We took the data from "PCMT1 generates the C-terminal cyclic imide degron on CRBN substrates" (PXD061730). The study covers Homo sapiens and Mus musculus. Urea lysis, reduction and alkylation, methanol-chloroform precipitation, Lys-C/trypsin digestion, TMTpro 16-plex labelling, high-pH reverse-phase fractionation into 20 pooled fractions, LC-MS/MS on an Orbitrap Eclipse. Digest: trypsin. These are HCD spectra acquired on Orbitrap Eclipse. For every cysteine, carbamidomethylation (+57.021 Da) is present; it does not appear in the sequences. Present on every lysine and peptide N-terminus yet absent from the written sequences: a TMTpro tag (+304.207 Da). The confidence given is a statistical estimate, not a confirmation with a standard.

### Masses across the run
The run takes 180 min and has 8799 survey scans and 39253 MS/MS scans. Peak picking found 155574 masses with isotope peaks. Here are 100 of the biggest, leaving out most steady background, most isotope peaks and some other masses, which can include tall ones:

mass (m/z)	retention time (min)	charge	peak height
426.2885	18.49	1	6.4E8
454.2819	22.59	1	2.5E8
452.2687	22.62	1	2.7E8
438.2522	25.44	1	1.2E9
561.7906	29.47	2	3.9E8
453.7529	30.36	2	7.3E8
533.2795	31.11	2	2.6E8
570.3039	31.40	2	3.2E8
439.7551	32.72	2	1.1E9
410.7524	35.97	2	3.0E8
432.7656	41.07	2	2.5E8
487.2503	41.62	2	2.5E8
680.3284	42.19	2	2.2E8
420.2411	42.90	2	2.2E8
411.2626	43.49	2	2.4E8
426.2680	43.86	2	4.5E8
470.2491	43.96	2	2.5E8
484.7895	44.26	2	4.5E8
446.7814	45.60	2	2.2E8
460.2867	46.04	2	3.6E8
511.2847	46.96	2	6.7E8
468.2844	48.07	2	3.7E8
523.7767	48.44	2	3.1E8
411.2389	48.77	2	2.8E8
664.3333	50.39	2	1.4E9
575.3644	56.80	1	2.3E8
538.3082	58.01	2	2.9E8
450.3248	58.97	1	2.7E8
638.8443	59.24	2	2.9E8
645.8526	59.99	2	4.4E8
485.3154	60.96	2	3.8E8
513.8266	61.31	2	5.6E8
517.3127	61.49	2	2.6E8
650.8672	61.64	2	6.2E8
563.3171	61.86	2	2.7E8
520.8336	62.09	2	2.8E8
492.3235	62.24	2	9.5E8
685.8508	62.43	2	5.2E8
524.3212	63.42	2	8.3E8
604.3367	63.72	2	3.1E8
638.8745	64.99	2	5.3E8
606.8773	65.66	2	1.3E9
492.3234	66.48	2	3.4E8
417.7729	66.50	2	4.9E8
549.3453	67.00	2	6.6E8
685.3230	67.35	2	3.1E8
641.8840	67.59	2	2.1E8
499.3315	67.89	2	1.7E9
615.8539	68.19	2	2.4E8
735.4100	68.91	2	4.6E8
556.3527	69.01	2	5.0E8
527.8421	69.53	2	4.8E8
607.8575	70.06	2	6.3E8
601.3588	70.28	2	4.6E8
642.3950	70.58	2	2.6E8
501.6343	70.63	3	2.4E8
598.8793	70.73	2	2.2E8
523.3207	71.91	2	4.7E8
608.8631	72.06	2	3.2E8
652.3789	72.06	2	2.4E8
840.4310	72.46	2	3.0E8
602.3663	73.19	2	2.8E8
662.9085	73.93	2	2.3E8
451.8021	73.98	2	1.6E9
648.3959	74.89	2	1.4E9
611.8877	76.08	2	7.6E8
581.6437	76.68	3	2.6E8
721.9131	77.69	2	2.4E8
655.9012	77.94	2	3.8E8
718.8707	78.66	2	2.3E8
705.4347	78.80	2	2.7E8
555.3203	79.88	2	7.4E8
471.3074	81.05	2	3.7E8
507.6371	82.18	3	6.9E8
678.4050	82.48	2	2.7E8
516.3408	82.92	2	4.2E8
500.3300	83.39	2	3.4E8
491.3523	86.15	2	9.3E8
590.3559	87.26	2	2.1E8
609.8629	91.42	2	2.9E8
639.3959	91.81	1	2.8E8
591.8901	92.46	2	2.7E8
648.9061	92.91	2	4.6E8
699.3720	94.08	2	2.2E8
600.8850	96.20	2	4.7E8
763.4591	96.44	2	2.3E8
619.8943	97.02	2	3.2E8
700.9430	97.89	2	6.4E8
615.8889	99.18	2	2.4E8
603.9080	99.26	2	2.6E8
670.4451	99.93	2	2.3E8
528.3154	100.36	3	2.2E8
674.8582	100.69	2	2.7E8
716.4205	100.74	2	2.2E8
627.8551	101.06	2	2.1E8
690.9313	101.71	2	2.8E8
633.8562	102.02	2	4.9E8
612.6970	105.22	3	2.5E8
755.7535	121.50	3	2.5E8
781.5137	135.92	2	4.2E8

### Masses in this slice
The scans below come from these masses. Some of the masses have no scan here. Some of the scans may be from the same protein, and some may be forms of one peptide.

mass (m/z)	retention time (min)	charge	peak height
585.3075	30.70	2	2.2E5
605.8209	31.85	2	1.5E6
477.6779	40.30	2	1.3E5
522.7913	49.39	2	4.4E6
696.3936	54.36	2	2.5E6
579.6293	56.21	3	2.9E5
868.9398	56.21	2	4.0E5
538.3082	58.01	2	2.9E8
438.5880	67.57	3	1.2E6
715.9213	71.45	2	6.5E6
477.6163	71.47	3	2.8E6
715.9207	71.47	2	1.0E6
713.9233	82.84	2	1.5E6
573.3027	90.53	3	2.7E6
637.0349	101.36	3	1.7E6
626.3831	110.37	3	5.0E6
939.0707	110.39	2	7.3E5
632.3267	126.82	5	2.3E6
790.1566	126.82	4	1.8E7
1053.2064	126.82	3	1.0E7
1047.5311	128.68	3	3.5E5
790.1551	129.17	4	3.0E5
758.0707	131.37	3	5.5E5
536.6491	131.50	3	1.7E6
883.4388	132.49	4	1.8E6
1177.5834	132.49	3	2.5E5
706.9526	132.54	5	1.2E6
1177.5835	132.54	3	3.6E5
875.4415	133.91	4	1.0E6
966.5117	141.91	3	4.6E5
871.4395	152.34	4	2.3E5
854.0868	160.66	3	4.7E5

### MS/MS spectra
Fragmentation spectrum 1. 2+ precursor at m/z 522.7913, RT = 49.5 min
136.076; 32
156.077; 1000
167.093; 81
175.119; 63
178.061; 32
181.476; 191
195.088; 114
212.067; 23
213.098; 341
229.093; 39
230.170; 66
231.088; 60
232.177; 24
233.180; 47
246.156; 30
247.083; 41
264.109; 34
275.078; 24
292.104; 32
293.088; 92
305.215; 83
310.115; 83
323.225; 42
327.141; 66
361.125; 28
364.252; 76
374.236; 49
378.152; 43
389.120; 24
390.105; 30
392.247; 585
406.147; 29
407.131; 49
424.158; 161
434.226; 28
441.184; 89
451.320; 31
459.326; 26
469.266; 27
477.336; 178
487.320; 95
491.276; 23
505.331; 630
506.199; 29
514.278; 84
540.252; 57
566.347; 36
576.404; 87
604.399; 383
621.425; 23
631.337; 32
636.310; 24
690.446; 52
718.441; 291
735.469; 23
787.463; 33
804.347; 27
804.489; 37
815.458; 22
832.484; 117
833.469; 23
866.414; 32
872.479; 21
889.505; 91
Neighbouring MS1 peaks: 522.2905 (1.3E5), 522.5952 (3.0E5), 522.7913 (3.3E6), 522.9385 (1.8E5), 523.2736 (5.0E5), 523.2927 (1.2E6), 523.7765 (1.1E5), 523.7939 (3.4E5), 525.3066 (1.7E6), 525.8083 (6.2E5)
Peptide matches:
1. SIVNNGH	0.99
Protein: Carbonic anhydrase 2 (Ca2, P00920)
What each peak is:
  156.08 y1+
  195.09 y2-H2O+
  213.10 y2+
  229.09 internal NN
  305.22 intact tag
  310.12 y3-NH3+
  327.14 y3+
  364.25 a1+
  392.25 b1+
  424.16 y4-NH3+
  441.18 y4+
  477.34 a2+
  487.32 b2-H2O+
  505.33 b2+
  514.28 precursor-NH3++
  540.25 y5+
  576.40 a3+
  604.40 b3+
  636.31 y6-NH3+
  690.45 a4+
  718.44 b4+
  804.49 a5+
  815.46 b5-NH3+
  832.48 b5+
  872.48 b6-NH3+
  889.51 b6+

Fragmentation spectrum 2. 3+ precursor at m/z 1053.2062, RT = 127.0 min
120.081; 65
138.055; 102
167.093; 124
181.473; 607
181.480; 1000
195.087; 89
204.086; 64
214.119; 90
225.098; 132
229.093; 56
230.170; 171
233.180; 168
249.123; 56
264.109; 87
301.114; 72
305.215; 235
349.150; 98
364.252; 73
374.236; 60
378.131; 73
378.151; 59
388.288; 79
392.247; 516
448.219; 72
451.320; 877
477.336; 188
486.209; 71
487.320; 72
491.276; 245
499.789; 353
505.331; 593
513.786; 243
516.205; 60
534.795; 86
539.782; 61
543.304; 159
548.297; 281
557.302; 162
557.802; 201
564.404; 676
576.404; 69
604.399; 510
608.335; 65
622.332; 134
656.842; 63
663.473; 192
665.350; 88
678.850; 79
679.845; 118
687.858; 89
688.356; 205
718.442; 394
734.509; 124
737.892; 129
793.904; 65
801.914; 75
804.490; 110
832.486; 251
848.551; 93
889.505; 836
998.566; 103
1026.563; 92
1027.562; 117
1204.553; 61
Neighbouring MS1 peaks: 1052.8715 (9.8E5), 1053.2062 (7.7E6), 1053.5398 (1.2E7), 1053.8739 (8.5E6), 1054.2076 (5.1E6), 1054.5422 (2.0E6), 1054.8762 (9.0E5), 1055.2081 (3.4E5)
Against scan 1, the neutral mass is about 2113.03 Da heavier. Recurring here: that scan's b1+, b2+, b3+, b4+, b5+ and b6+.
Peptide matches:
1. SIVNNGHSFNVEFDDSQDNAVLK	0.99
Protein: Carbonic anhydrase 2 (Ca2, P00920)
What each peak is:
  120.08 imm. F
  167.09 internal GH-CO
  195.09 internal GH
  214.12 internal VN
  225.10 internal HS
  229.09 internal NN
  301.11 internal DNA
  305.22 intact tag
  349.15 internal SFN
  364.25 a1+
  378.13 internal FDD
  392.25 b1+
  448.22 internal SFNV
  451.32 y1+
  477.34 a2+
  486.21 internal HSFN
  487.32 b2-H2O+
  505.33 b2+
  513.79 b7++
  548.30 b8-H2O++
  557.30 b8++
  557.80 b8++ iso1
  564.40 y2+
  576.40 a3+
  604.40 b3+
  663.47 y3+
  678.85 b10-H2O++
  687.86 b10++
  718.44 b4+
  734.51 y4+
  801.91 b12++
  804.49 a5+
  832.49 b5+
  848.55 y5+
  889.51 b6+
  998.57 a7+
  1026.56 b7+
  1027.56 b7+ iso1

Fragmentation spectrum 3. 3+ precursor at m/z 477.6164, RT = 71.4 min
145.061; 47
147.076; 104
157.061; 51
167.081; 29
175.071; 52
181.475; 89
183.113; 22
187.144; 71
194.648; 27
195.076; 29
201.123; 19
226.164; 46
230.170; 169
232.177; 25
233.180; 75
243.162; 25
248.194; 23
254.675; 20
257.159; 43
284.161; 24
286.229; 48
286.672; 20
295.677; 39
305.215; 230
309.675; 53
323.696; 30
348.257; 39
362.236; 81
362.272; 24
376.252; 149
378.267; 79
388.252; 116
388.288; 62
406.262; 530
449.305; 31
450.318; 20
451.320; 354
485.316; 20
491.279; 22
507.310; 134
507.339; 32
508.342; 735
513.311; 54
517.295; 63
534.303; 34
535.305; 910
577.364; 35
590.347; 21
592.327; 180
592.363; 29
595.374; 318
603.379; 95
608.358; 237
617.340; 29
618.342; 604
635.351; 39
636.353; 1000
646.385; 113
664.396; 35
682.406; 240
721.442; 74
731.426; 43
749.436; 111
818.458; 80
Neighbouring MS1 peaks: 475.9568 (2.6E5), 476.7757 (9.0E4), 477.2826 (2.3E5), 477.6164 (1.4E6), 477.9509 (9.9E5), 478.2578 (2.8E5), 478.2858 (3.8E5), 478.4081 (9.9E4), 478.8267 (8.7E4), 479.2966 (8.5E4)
Peptide matches:
1. TETLSSGK	0.99
Protein: G protein-regulated inducer of neurite outgrowth 1 (Gprin1, Q3UNH4)
What each peak is:
  145.06 internal SG
  147.08 internal SS-CO
  157.06 internal SS-H2O
  175.07 internal SS
  183.11 internal LS-H2O
  201.12 internal LS
  226.16 y1++
  254.68 y2++
  305.22 intact tag
  378.27 a1+
  406.26 b1+
  451.32 y1+
  507.31 a2+
  508.34 y2+
  517.30 b2-H2O+
  535.31 b2+
  577.36 y3-H2O+
  595.37 y3+
  608.36 a3+
  618.34 b3-H2O+
  636.35 b3+
  664.40 y4-H2O+
  682.41 y4+
  721.44 a4+
  731.43 b4-H2O+
  749.44 b4+
  818.46 b5-H2O+

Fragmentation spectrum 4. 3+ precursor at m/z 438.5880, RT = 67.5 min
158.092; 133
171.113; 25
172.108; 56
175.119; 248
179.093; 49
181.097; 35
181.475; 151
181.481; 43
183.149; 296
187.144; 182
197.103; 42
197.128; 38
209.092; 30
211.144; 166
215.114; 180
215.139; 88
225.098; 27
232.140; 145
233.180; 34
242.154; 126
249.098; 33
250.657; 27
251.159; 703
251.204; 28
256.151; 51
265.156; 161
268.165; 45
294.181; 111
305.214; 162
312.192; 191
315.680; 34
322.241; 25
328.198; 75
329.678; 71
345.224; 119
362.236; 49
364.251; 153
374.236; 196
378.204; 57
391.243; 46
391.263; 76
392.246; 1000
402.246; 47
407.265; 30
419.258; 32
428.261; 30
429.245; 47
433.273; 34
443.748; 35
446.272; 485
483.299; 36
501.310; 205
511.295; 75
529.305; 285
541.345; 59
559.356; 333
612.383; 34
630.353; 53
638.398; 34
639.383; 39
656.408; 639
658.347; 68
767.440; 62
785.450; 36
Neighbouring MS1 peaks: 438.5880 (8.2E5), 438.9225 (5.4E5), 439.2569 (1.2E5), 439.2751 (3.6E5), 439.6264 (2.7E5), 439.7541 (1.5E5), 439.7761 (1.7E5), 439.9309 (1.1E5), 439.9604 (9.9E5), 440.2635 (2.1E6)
Peptide matches:
1. SHEPLTLGR	0.99
Protein: a variant or close relative of Basement membrane-specific heparan sulfate proteoglycan core protein (Hspg2, Q05793)
What each peak is:
  158.09 y1-NH3+
  171.11 internal LG
  175.12 y1+
  183.15 internal PL-CO
  187.14 internal LT-CO
  197.13 internal LT-H2O
  211.14 internal PL
  215.11 y2-NH3+
  215.14 internal LT
  232.14 y2+
  256.15 b2-H2O++
  265.16 b2++
  294.18 internal PLT-H2O
  305.21 intact tag
  312.19 internal PLT
  328.20 y3-NH3+
  329.68 b3++
  345.22 y3+
  364.25 a1+
  378.20 b4++
  392.25 b1+
  428.26 y4-H2O+
  429.25 y4-NH3+
  446.27 y4+
  501.31 a2+
  511.30 b2-H2O+
  529.31 b2+
  541.35 y5-H2O+
  559.36 y5+
  630.35 a3+
  638.40 y6-H2O+
  639.38 y6-NH3+
  656.41 y6+
  658.35 b3+
  767.44 y7-H2O+
  785.45 y7+

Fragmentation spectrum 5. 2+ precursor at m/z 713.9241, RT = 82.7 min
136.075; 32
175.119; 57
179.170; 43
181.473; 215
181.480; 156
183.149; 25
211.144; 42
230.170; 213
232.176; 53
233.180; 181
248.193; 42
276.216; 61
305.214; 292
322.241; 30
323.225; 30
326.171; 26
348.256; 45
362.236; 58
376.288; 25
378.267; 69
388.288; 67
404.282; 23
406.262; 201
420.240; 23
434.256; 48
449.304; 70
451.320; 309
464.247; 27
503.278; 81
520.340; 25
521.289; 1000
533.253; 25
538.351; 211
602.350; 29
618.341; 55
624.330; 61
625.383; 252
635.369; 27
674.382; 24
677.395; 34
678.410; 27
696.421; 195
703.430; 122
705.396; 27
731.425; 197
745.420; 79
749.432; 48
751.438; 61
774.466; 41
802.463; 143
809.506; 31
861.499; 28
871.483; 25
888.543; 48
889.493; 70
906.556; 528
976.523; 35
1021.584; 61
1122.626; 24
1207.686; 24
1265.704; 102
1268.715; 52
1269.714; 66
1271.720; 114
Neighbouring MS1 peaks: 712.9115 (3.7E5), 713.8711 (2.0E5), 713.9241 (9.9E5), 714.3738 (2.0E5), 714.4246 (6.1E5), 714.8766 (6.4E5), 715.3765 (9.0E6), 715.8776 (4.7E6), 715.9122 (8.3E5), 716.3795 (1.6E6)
Peptide matches:
1. TDPLASSK	0.99
Protein: G protein-regulated inducer of neurite outgrowth 1 (Gprin1, Q3UNH4)
What each peak is:
  183.15 internal PL-CO
  211.14 internal PL
  305.21 intact tag
  326.17 internal DPL
  378.27 a1+
  406.26 b1+
  451.32 y1+
  503.28 b2-H2O+
  520.34 y2-H2O+
  521.29 b2+
  538.35 y2+
  618.34 b3+
  625.38 y3+
  678.41 y4-H2O+
  696.42 y4+
  703.43 a4+
  731.43 b4+
  774.47 a5+
  802.46 b5+
  809.51 y5+
  861.50 a6+
  871.48 b6-H2O+
  888.54 y6-H2O+
  889.49 b6+
  906.56 y6+
  976.52 b7+
  1021.58 y7+

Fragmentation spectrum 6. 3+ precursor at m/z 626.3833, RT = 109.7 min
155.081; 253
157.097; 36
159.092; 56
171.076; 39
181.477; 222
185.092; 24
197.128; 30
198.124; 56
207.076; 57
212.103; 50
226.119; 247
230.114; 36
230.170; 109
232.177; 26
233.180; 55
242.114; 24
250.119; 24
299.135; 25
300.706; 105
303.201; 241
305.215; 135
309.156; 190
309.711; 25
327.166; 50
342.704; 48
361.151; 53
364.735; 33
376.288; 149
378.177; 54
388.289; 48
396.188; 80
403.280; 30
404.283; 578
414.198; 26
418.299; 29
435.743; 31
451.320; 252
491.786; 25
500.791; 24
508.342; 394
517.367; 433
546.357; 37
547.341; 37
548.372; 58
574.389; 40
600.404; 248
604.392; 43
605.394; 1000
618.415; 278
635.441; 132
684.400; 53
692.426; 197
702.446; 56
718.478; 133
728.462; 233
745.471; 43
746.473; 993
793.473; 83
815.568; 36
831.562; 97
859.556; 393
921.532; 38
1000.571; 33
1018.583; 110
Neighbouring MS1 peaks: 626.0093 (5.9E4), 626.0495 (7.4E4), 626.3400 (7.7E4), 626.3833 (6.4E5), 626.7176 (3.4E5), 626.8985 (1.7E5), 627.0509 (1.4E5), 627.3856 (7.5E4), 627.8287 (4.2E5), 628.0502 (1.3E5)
Peptide matches:
1. VITQIPGATSPGK	0.99
Protein: G protein-regulated inducer of neurite outgrowth 1 (Gprin1, Q3UNH4)
What each peak is:
  155.08 internal PG
  157.10 internal SP-CO
  185.09 internal SP
  212.10 internal TQ-H2O
  226.12 internal PGA
  230.11 internal TQ
  242.11 internal SPG
  303.20 y3++
  305.22 intact tag
  327.17 internal PGAT
  376.29 a1+
  404.28 b1+
  414.20 internal PGATS
  451.32 y1+
  500.79 y8-H2O++
  508.34 y2+
  517.37 b2+
  600.40 b3-H2O+
  605.39 y3+
  618.42 b3+
  692.43 y4+
  718.48 a4+
  728.46 b4-H2O+
  746.47 b4+
  793.47 y5+
  831.56 a5+
  859.56 b5+
  921.53 y7+
  1000.57 y8-H2O+
  1018.58 y8+

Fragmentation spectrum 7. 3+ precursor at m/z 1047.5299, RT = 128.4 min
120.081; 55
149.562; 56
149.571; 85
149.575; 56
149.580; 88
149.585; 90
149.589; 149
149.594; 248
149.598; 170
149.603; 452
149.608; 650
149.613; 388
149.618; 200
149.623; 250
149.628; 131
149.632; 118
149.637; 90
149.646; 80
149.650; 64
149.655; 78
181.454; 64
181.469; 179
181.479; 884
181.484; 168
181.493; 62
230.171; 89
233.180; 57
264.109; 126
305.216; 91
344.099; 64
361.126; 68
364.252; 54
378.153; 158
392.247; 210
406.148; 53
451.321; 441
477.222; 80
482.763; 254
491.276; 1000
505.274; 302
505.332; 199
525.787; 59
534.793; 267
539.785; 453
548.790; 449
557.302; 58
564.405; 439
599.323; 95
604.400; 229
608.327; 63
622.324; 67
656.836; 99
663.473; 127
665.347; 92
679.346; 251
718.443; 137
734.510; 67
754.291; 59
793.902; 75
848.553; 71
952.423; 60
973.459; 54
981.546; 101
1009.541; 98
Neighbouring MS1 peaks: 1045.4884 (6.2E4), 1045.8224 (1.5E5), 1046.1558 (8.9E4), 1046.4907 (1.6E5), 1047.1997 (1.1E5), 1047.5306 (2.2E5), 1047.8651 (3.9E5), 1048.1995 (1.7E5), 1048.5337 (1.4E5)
Relative to scan 2, this peptide measures about 17.03 Da lighter. The peaks in common include that scan's b2+, b3+, b4+, y1+, y2+, y3+, y4+ and y5+. Shifted by that mass, divided by the ion's charge: scan 2's b7+ to 1009.54, b7++ to 505.27, b8++ to 548.79, b10++ to 679.35.
Peptide matches:
1. SIVNN[Ammonia-loss]GHSFNVEFDDSQDNAVLK	0.70
Protein: Carbonic anhydrase 2 (Ca2, P00920), if the peptide is right
What each peak is:
  120.08 imm. F
  305.22 intact tag
  364.25 a1+
  392.25 b1+
  406.15 internal NN[Ammonia-loss]GH
  451.32 y1+
  505.27 b7++
  505.33 b2+
  539.79 b8-H2O++
  548.79 b8++
  564.41 y2+
  604.40 b3+
  622.32 b9++
  663.47 y3+
  679.35 b10++
  718.44 b4+
  734.51 y4+
  848.55 y5+
  973.46 b15-NH3++
  981.55 a7+
  1009.54 b7+

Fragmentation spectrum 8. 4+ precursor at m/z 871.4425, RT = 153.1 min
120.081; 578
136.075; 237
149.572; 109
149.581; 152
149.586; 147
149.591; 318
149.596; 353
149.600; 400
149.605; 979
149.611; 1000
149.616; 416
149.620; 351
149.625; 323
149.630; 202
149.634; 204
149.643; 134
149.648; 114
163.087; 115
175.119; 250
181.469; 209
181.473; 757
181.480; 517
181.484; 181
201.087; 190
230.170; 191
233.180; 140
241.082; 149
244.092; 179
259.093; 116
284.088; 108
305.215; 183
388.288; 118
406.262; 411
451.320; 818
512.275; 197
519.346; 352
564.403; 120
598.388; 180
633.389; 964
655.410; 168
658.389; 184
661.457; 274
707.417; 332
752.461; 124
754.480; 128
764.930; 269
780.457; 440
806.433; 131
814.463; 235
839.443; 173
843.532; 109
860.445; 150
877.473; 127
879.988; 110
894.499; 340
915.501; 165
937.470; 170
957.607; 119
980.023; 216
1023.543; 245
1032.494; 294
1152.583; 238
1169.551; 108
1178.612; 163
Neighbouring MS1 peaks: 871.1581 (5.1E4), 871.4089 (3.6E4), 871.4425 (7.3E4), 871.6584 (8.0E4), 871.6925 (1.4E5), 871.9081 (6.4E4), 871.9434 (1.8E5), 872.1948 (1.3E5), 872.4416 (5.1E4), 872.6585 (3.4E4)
Peptide matches:
1. TLNFNEEGDAEEAMVDNWRPAQPLK	0.99
Protein: Carbonic anhydrase 2 (Ca2, P00920)
What each peak is:
  120.08 imm. F
  244.09 internal GDA
  305.22 intact tag
  406.26 b1+
  451.32 y1+
  519.35 b2+
  564.40 y2+
  633.39 b3+
  661.46 y3+
  707.42 y9++
  752.46 a4+
  764.93 y10++
  780.46 b4+
  814.46 y11++
  843.53 y5-NH3+
  877.47 b5-NH3+
  879.99 y12++
  894.50 b5+
  915.50 y13++
  957.61 y6+
  980.02 y14++
  1023.54 b6+
  1152.58 b7+

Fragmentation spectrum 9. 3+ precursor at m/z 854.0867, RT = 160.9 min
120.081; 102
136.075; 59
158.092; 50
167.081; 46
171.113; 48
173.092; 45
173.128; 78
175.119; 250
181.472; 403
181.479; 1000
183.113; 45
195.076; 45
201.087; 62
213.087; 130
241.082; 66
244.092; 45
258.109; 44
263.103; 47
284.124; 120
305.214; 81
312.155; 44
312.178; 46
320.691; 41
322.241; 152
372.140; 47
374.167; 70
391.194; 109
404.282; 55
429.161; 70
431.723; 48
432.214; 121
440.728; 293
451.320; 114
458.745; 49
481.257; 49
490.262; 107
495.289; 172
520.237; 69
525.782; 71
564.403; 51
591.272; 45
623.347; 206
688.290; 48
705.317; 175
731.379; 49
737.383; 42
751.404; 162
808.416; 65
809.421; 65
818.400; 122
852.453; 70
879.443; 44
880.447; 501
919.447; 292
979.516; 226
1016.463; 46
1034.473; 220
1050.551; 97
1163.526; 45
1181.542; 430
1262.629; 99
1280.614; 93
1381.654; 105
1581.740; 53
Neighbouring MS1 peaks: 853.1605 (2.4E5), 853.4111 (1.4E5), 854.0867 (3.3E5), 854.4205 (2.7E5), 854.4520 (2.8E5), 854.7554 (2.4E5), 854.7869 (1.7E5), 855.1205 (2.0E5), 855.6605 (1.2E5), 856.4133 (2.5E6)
Peptide matches:
1. W[Trp->Kynurenin]QQEVAETVFDTINAETDR	0.90
Protein: Beta-adrenergic receptor kinase 1 (Grk2, Q99MK8)
What each peak is:
  120.08 imm. F
  158.09 y1-NH3+
  171.11 internal VA
  173.09 internal AE-CO
  175.12 y1+
  201.09 internal AE
  258.11 internal QE
  263.10 internal FD
  305.21 intact tag
  374.17 y3-NH3+
  391.19 y3+
  495.29 b1+
  520.24 y4+
  591.27 y5+
  623.35 b2+
  688.29 y6-NH3+
  705.32 y6+
  751.40 b3+
  818.40 y7+
  852.45 a4+
  880.45 b4+
  919.45 y8+
  979.52 b5+
  1016.46 y9-H2O+
  1034.47 y9+
  1050.55 b6+
  1163.53 y10-H2O+
  1181.54 y10+
  1262.63 b8-H2O+
  1280.61 y11+
  1381.65 y12+
  1581.74 y14+

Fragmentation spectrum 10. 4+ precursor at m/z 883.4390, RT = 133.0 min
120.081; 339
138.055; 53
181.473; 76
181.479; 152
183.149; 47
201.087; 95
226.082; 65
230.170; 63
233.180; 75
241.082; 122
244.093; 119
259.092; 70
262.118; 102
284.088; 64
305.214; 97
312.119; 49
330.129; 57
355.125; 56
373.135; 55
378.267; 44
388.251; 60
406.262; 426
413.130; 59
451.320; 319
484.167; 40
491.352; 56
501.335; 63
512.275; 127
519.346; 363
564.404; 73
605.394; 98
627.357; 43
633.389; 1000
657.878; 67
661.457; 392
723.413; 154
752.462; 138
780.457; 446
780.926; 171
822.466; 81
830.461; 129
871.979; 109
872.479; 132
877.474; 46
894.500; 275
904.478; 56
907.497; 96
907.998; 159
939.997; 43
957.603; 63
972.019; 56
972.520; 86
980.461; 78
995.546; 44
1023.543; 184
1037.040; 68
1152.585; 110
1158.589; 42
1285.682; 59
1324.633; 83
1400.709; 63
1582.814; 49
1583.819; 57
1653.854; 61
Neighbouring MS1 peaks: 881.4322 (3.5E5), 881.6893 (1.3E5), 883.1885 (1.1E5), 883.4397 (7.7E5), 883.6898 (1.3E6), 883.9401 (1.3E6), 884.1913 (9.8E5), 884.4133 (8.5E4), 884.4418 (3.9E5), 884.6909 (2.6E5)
Compared with scan 8, the neutral mass is about 47.99 Da heavier. The peaks in common include scan 8's b4+, b5+, b6+, b7+, y1+, y2+, y3+ and y6+.
Peptide matches:
1. TLNFNEEGDAEEAM[Oxidation]VDNW[Dioxidation]RPAQPLK	0.85
Protein: Carbonic anhydrase 2 (Ca2, P00920)
What each peak is:
  120.08 imm. F
  201.09 internal AE
  226.08 internal NE-H2O
  241.08 internal EE-H2O
  244.09 internal NE
  259.09 internal EE
  262.12 internal NF
  305.21 intact tag
  312.12 internal AEE-H2O
  330.13 internal AEE
  355.13 internal NEE-H2O
  373.14 internal NEE
  378.27 a1+
  406.26 b1+
  451.32 y1+
  491.35 a2+
  501.34 b2-H2O+
  519.35 b2+
  564.40 y2+
  605.39 a3+
  633.39 b3+
  657.88 y8-NH3++
  661.46 y3+
  723.41 y9++
  752.46 a4+
  780.46 b4+
  780.93 y10++
  830.46 y11++
  877.47 b5-NH3+
  894.50 b5+
  957.60 y6+
  995.55 a6+
  1023.54 b6+
  1152.59 b7+
  1324.63 b9+

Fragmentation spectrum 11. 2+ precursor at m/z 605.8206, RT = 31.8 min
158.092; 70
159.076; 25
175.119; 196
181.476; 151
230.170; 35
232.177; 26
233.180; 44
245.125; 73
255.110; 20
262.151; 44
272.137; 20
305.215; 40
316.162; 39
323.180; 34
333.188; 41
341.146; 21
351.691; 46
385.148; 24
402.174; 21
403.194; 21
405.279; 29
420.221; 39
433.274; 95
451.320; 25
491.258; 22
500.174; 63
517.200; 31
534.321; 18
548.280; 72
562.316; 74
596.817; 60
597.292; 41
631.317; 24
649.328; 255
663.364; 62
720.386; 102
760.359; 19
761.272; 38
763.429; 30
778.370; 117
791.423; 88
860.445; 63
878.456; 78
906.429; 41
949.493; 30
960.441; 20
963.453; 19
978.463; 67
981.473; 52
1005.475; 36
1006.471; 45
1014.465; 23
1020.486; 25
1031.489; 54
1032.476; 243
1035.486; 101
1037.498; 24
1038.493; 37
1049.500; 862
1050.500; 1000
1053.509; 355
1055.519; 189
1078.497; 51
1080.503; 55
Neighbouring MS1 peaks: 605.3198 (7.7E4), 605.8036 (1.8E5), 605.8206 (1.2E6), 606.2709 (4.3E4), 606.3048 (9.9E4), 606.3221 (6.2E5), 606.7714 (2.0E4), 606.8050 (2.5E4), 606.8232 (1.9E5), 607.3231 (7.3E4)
Peptide matches:
1. QETGASASR	0.99
Protein: Rho GTPase-activating protein 31 (Arhgap31, A6X8Z5)
What each peak is:
  158.09 y1-NH3+
  175.12 y1+
  245.13 y2-NH3+
  262.15 y2+
  305.22 intact tag
  316.16 y3-NH3+
  333.19 y3+
  403.19 y4-NH3+
  405.28 a1+
  420.22 y4+
  433.27 b1+
  491.26 y5+
  534.32 a2+
  548.28 y6+
  562.32 b2+
  596.82 precursor-H2O++
  631.32 y7-H2O+
  649.33 y7+
  663.36 b3+
  720.39 b4+
  760.36 y8-H2O+
  763.43 a5+
  778.37 y8+
  791.42 b5+
  860.45 b6-H2O+
  878.46 b6+
  949.49 b7+

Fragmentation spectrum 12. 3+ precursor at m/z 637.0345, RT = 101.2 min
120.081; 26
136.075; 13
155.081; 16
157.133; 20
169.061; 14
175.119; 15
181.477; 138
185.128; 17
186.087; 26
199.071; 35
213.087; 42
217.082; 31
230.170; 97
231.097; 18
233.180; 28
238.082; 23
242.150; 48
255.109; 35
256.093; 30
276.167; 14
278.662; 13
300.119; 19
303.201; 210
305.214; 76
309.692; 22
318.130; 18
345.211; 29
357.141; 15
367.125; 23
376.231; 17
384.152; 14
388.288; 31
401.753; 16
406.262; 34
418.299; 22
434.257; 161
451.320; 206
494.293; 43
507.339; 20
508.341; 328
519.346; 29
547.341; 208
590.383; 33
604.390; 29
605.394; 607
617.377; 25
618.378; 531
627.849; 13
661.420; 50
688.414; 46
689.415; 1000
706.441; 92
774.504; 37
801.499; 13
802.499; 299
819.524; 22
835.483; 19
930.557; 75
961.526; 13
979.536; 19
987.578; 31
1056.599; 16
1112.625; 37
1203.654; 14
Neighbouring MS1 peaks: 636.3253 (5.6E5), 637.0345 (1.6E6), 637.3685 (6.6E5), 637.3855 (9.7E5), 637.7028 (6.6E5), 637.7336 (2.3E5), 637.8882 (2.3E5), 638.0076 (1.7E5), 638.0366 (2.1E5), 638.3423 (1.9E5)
Peptide matches:
1. ELAALQGSETPGK	0.99
Protein: Muscarinic acetylcholine receptor M1 (Chrm1, P12657)
What each peak is:
  155.08 internal PG
  157.13 internal LA-CO
  185.13 internal LA
  186.09 internal QG
  199.07 internal SE-H2O
  213.09 internal ET-H2O
  217.08 internal SE
  231.10 internal ET
  242.15 internal LQ
  300.12 internal SET-H2O
  303.20 y3++
  305.21 intact tag
  318.13 internal SET
  345.21 y4-NH3++
  406.26 a1+
  434.26 b1+
  451.32 y1+
  508.34 y2+
  519.35 a2+
  547.34 b2+
  590.38 a3+
  605.39 y3+
  618.38 b3+
  661.42 a4+
  689.42 b4+
  706.44 y4+
  774.50 a5+
  802.50 b5+
  835.48 y5+
  930.56 b6+
  961.53 y7-H2O+
  979.54 y7+
  987.58 b7+
  1056.60 b8-H2O+
  1203.65 b9+

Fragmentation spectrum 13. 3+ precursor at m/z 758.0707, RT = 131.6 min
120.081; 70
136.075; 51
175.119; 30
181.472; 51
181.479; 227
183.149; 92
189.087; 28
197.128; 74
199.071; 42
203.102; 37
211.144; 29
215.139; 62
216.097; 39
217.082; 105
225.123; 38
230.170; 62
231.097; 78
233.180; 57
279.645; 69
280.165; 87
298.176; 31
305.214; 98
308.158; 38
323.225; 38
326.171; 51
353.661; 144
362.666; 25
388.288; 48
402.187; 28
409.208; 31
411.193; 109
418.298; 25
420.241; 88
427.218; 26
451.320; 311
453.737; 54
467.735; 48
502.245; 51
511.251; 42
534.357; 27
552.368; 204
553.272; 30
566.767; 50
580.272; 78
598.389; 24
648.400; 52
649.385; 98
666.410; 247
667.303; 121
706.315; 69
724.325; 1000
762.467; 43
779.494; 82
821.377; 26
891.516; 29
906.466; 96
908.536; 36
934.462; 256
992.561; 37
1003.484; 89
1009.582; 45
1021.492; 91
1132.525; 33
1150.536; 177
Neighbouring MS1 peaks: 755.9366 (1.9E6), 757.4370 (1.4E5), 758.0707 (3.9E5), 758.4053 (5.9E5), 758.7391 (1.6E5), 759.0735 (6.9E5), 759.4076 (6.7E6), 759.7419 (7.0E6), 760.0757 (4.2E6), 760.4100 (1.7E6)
Peptide matches:
1. DCSGPLSELTELNTK	0.99
Protein: Vesicle transport protein SEC20 (Bnip1, Q6QD59)
What each peak is:
  183.15 internal PL-CO
  189.09 internal SE-CO
  197.13 internal LT-H2O
  199.07 internal SE-H2O
  203.10 internal TE-CO
  211.14 internal PL
  215.14 internal LT
  216.10 internal NT
  217.08 internal SE
  231.10 internal TE
  280.17 internal PLS-H2O
  298.18 internal PLS
  305.21 intact tag
  420.24 b1+
  427.22 internal PLSE
  451.32 y1+
  534.36 y2-H2O+
  552.37 y2+
  580.27 b2+
  648.40 y3-H2O+
  649.39 y3-NH3+
  666.41 y3+
  667.30 b3+
  706.32 b4-H2O+
  724.33 b4+
  762.47 y4-NH3+
  779.49 y4+
  821.38 b5+
  891.52 y5-NH3+
  906.47 a6+
  908.54 y5+
  934.46 b6+
  992.56 y6-NH3+
  1003.48 b7-H2O+
  1009.58 y6+
  1021.49 b7+
  1132.53 b8-H2O+
  1150.54 b8+

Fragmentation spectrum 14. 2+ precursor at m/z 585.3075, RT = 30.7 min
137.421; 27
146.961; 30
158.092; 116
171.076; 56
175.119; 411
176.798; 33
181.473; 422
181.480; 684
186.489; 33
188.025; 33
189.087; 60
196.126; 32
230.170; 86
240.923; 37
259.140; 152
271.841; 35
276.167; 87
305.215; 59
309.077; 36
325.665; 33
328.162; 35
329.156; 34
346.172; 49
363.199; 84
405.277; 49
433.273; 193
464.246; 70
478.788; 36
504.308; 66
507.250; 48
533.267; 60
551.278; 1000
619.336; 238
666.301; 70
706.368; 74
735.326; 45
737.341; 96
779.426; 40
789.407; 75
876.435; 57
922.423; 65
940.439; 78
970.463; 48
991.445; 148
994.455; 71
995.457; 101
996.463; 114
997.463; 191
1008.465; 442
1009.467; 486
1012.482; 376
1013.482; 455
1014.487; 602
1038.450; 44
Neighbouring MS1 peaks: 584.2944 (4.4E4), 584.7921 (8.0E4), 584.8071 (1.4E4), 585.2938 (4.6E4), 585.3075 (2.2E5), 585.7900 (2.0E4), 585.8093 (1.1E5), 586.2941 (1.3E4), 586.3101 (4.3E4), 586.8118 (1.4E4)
Peptide matches:
1. QADSTSTR	0.99
Protein: G protein-regulated inducer of neurite outgrowth 1 (Gprin1, Q3UNH4)
What each peak is:
  158.09 y1-NH3+
  175.12 y1+
  259.14 y2-NH3+
  276.17 y2+
  305.22 intact tag
  346.17 y3-NH3+
  363.20 y3+
  405.28 a1+
  433.27 b1+
  464.25 y4+
  504.31 b2+
  533.27 y5-H2O+
  551.28 y5+
  619.34 b3+
  666.30 y6+
  706.37 b4+
  737.34 y7+
  789.41 b5-H2O+
  876.44 b6-H2O+

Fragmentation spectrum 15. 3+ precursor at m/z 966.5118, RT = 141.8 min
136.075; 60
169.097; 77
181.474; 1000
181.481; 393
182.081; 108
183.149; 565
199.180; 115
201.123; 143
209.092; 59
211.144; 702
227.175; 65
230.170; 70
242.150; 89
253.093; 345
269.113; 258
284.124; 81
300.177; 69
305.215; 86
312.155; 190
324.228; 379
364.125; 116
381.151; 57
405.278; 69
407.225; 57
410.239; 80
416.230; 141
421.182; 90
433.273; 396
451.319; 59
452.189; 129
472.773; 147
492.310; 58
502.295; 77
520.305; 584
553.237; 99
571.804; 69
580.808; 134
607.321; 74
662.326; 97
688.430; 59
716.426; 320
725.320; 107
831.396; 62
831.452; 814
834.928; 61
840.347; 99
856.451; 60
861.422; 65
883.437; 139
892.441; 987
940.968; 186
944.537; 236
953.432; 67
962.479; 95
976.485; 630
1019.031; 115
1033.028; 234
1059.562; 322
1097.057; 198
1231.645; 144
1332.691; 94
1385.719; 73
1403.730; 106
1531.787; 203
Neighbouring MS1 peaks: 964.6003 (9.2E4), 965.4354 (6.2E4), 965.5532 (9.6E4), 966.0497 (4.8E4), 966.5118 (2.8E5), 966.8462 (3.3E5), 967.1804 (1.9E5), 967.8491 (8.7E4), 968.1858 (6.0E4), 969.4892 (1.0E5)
Peptide matches:
1. QSPVDIDTATAQHDPALQPLLISY	0.99
Protein: Carbonic anhydrase 2 (Ca2, P00920)
What each peak is:
  136.08 imm. Y
  169.10 internal PA
  182.08 y1+
  183.15 internal PL-CO
  199.18 internal LL-CO
  201.12 internal IS
  211.14 internal PL
  227.18 internal LL
  242.15 internal LQ
  253.09 internal HD
  269.11 y2+
  284.12 internal DPA
  305.22 intact tag
  312.16 internal PVD
  324.23 internal PLL
  381.15 internal QHD
  405.28 a1+
  410.24 internal PALQ
  421.18 internal HDPA
  433.27 b1+
  452.19 internal AQHD
  492.31 a2+
  502.30 b2-H2O+
  520.31 b2+
  688.43 a4+
  716.43 b4+
  831.45 b5+
  834.93 b13++
  883.44 b14-H2O++
  892.44 b14++
  940.97 b15++
  944.54 b6+
  976.49 b16++
  1033.03 b17++
  1059.56 b7+
  1097.06 b18++
  1231.65 b9+
  1332.69 b10+
  1385.72 b11-H2O+
  1403.73 b11+
  1531.79 b12+

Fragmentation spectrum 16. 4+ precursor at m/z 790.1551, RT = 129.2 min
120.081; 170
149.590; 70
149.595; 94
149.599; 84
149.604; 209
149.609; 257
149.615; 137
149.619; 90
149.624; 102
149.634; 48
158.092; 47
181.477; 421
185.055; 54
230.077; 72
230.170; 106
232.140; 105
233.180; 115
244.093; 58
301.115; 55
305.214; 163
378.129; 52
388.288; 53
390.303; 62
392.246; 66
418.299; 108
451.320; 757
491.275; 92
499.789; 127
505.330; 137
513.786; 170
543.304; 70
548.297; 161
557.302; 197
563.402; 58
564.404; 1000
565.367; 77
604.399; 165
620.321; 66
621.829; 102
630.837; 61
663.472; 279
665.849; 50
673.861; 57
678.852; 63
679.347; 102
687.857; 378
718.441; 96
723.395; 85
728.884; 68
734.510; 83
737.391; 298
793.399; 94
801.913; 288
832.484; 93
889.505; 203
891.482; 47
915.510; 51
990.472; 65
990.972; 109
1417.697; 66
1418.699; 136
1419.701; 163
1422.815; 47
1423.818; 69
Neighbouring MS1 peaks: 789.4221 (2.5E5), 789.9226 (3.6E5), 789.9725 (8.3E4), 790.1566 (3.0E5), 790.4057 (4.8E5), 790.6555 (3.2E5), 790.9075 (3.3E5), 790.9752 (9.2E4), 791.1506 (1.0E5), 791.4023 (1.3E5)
Same neutral mass as scan 2, at another charge, but 2 min later. The peaks in common include that scan's b7++, b8++, b10++, b12++, y1+, y2+, y3+ and y4+.
Peptide matches:
1. SIVNNGHSFNVEFDDSQDNAVLK	0.99
Protein: Carbonic anhydrase 2 (Ca2, P00920)
What each peak is:
  120.08 imm. F
  230.08 internal DN
  244.09 internal QD
  301.12 internal DNA
  305.21 intact tag
  378.13 internal FDD
  392.25 b1+
  451.32 y1+
  505.33 b2+
  513.79 b7++
  548.30 b8-H2O++
  557.30 b8++
  564.40 y2+
  604.40 b3+
  621.83 b9-H2O++
  630.84 b9++
  663.47 y3+
  678.85 b10-H2O++
  679.35 b10-NH3++
  687.86 b10++
  718.44 b4+
  728.88 b11-NH3++
  734.51 y4+
  737.39 b11++
  793.40 b12-NH3++
  801.91 b12++
  832.48 b5+
  889.51 b6+
  990.47 b15++
  990.97 b15++ iso1

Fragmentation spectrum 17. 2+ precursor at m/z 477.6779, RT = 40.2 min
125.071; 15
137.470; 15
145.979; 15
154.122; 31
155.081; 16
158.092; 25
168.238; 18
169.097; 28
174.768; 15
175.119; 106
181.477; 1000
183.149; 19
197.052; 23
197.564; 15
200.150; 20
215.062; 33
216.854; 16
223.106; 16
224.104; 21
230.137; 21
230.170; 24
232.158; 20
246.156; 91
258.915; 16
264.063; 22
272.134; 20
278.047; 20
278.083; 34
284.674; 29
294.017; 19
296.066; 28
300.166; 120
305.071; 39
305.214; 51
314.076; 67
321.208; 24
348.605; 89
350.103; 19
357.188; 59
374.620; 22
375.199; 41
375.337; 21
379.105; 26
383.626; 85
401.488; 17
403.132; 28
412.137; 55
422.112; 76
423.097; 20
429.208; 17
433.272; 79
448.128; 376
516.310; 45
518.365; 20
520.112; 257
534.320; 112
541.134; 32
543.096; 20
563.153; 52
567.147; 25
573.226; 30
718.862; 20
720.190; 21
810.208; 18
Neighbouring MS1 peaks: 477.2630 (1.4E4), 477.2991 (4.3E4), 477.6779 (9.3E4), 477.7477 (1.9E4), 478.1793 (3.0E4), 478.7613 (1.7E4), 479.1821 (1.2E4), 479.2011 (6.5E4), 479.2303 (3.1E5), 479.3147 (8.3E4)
Peptide matches: none found

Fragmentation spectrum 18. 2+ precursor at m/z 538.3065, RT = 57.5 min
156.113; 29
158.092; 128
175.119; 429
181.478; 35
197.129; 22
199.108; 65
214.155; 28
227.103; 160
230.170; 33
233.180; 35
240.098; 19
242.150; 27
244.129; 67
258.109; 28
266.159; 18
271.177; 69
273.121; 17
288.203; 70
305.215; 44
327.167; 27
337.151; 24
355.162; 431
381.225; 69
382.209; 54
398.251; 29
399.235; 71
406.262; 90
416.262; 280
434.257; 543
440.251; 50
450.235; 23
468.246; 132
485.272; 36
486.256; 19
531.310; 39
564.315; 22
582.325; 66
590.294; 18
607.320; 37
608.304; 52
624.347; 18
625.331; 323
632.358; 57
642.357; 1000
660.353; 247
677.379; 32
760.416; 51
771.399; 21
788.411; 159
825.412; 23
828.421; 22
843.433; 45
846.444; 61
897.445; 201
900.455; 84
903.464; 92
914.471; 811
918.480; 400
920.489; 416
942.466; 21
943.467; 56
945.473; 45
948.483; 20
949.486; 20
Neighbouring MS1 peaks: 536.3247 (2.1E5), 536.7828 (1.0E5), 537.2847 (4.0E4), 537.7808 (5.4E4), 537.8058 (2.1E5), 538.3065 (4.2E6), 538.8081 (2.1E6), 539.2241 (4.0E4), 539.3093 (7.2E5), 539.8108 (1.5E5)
Peptide matches: unassigned

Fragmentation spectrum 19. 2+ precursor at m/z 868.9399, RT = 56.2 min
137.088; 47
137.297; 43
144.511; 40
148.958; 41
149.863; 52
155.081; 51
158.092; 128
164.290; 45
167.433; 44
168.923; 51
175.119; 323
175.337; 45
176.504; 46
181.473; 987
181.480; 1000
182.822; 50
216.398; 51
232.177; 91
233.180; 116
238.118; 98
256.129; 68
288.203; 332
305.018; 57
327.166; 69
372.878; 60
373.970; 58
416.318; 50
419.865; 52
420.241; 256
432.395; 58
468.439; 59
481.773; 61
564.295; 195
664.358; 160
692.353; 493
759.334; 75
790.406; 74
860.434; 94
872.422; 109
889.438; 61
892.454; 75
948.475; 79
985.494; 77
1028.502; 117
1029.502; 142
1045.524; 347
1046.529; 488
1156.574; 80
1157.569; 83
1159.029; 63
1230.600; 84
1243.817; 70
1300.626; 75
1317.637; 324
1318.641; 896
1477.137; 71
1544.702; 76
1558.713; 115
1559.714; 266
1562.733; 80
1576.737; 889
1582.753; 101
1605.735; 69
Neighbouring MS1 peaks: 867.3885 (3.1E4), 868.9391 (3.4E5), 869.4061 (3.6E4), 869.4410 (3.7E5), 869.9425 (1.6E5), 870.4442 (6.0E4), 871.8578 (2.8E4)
Peptide matches:
1. DSGQPGTASSQELR	0.99
Protein: Leucine-rich repeats and immunoglobulin-like domains protein 1 (Lrig1, P70193)
What each peak is:
  158.09 y1-NH3+
  175.12 y1+
  238.12 internal PGT-H2O
  256.13 internal PGT
  288.20 y2+
  327.17 internal PGTA
  420.24 b1+
  564.30 b3+
  664.36 a4+
  692.35 b4+
  790.41 y7+
  860.43 precursor-NH3++
  948.48 y9+
  1028.50 y10-NH3+
  1029.50 y10-NH3+ iso1
  1045.52 y10+
  1230.60 y12+
  1317.64 y13+

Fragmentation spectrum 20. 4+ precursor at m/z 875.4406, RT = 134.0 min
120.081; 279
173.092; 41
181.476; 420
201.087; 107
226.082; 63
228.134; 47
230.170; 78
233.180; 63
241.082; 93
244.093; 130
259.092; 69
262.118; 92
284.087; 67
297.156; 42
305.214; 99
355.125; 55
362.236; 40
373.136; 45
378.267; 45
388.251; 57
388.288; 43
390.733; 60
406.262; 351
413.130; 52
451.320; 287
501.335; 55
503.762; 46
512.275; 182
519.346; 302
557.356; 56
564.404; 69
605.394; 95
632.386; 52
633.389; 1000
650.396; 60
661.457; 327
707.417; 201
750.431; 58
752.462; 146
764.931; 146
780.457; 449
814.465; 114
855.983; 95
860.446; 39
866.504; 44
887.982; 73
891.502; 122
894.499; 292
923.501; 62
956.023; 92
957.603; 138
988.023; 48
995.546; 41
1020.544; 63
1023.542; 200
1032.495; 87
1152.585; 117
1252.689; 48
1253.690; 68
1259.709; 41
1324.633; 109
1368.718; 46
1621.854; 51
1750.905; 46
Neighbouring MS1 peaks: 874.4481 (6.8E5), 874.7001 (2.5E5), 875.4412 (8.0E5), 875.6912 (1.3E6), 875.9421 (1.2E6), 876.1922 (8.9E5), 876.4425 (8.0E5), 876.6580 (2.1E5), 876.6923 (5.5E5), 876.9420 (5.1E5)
Compared with scan 8, this peptide measures about 15.99 Da heavier. Recurring here: that scan's b7+, y1+, y2+, y3+, y6+, y9++, y10++ and y11++. Shifted by that mass, divided by the ion's charge: scan 8's y12++ to 887.98, y13++ to 923.50, y14++ to 988.02.
Peptide matches:
1. TLNFNEEGDAEEAM[Oxidation]VDNWRPAQPLK	0.99
Protein: Carbonic anhydrase 2 (Ca2, P00920)
What each peak is:
  120.08 imm. F
  173.09 internal AE-CO
  201.09 internal AE
  226.08 internal NE-H2O
  228.13 internal LN
  241.08 internal EE-H2O
  244.09 internal NE
  259.09 internal EE
  262.12 internal NF
  297.16 internal PAQ
  305.21 intact tag
  355.13 internal NEE-H2O
  373.14 internal NEE
  378.27 a1+
  406.26 b1+
  451.32 y1+
  501.34 b2-H2O+
  519.35 b2+
  557.36 y7++
  564.40 y2+
  605.39 a3+
  633.39 b3+
  650.40 y8++
  661.46 y3+
  707.42 y9++
  752.46 a4+
  764.93 y10++
  780.46 b4+
  814.47 y11++
  855.98 y12-CH4SO++
  866.50 a5+
  887.98 y12++
  891.50 y13-CH4SO++
  894.50 b5+
  923.50 y13++
  956.02 y14-CH4SO++
  957.60 y6+
  988.02 y14++
  995.55 a6+
  1023.54 b6+
  1152.59 b7+
  1324.63 b9+

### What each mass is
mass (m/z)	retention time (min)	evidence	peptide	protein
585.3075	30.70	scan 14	QADSTSTR	Gprin1
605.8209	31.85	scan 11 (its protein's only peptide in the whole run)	QETGASASR	Arhgap31 (rests on one peptide)
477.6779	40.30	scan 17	unlabelled	-
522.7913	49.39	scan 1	SIVNNGH	Ca2
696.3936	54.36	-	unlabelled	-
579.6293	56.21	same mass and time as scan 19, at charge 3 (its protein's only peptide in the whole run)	DSGQPGTASSQELR	Lrig1 (rests on one peptide)
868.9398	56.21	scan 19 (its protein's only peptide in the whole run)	DSGQPGTASSQELR	Lrig1 (rests on one peptide)
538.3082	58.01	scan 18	unlabelled	-
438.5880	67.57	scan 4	SHEPLTLGR	a variant or close relative of Hspg2
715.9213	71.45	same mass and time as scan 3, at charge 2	TETLSSGK	Gprin1
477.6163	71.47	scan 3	TETLSSGK	Gprin1
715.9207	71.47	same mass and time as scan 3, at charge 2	TETLSSGK	Gprin1
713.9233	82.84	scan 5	TDPLASSK	Gprin1
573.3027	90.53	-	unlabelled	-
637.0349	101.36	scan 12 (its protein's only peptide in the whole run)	ELAALQGSETPGK	Chrm1 (rests on one peptide)
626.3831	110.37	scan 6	VITQIPGATSPGK	Gprin1
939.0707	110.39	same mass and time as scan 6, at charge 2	VITQIPGATSPGK	Gprin1
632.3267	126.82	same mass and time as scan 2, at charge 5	SIVNNGHSFNVEFDDSQDNAVLK	Ca2
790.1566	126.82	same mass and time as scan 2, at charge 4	SIVNNGHSFNVEFDDSQDNAVLK	Ca2
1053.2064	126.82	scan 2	SIVNNGHSFNVEFDDSQDNAVLK	Ca2
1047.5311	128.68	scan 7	SIVNN[Ammonia-loss]GHSFNVEFDDSQDNAVLK (uncertain)	Ca2, if the peptide is right
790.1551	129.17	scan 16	SIVNNGHSFNVEFDDSQDNAVLK	Ca2
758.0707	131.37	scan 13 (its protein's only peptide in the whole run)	DCSGPLSELTELNTK	Bnip1 (rests on one peptide)
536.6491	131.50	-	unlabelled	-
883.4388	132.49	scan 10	TLNFNEEGDAEEAM[Oxidation]VDNW[Dioxidation]RPAQPLK	Ca2
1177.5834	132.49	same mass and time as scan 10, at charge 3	TLNFNEEGDAEEAM[Oxidation]VDNW[Dioxidation]RPAQPLK	Ca2
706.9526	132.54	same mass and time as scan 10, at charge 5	TLNFNEEGDAEEAM[Oxidation]VDNW[Dioxidation]RPAQPLK	Ca2
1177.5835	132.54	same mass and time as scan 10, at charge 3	TLNFNEEGDAEEAM[Oxidation]VDNW[Dioxidation]RPAQPLK	Ca2
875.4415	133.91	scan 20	TLNFNEEGDAEEAM[Oxidation]VDNWRPAQPLK	Ca2
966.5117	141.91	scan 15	QSPVDIDTATAQHDPALQPLLISY	Ca2
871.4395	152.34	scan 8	TLNFNEEGDAEEAMVDNWRPAQPLK	Ca2
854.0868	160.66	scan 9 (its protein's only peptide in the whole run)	W[Trp->Kynurenin]QQEVAETVFDTINAETDR	Grk2 (rests on one peptide)

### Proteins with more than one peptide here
- Scans 1, 2, 8, 10, 15, 16 and 20: 4 peptides of Carbonic anhydrase 2 (Ca2, P00920). These scans cover residues 28-51, 58-80 and 227-251 of its 260 residues. Scan 7 may belong here too.
- Scans 3, 5, 6 and 14: 4 peptides of G protein-regulated inducer of neurite outgrowth 1 (Gprin1, Q3UNH4). These scans cover residues 113-120, 389-396, 475-482 and 567-579 of its 932 residues.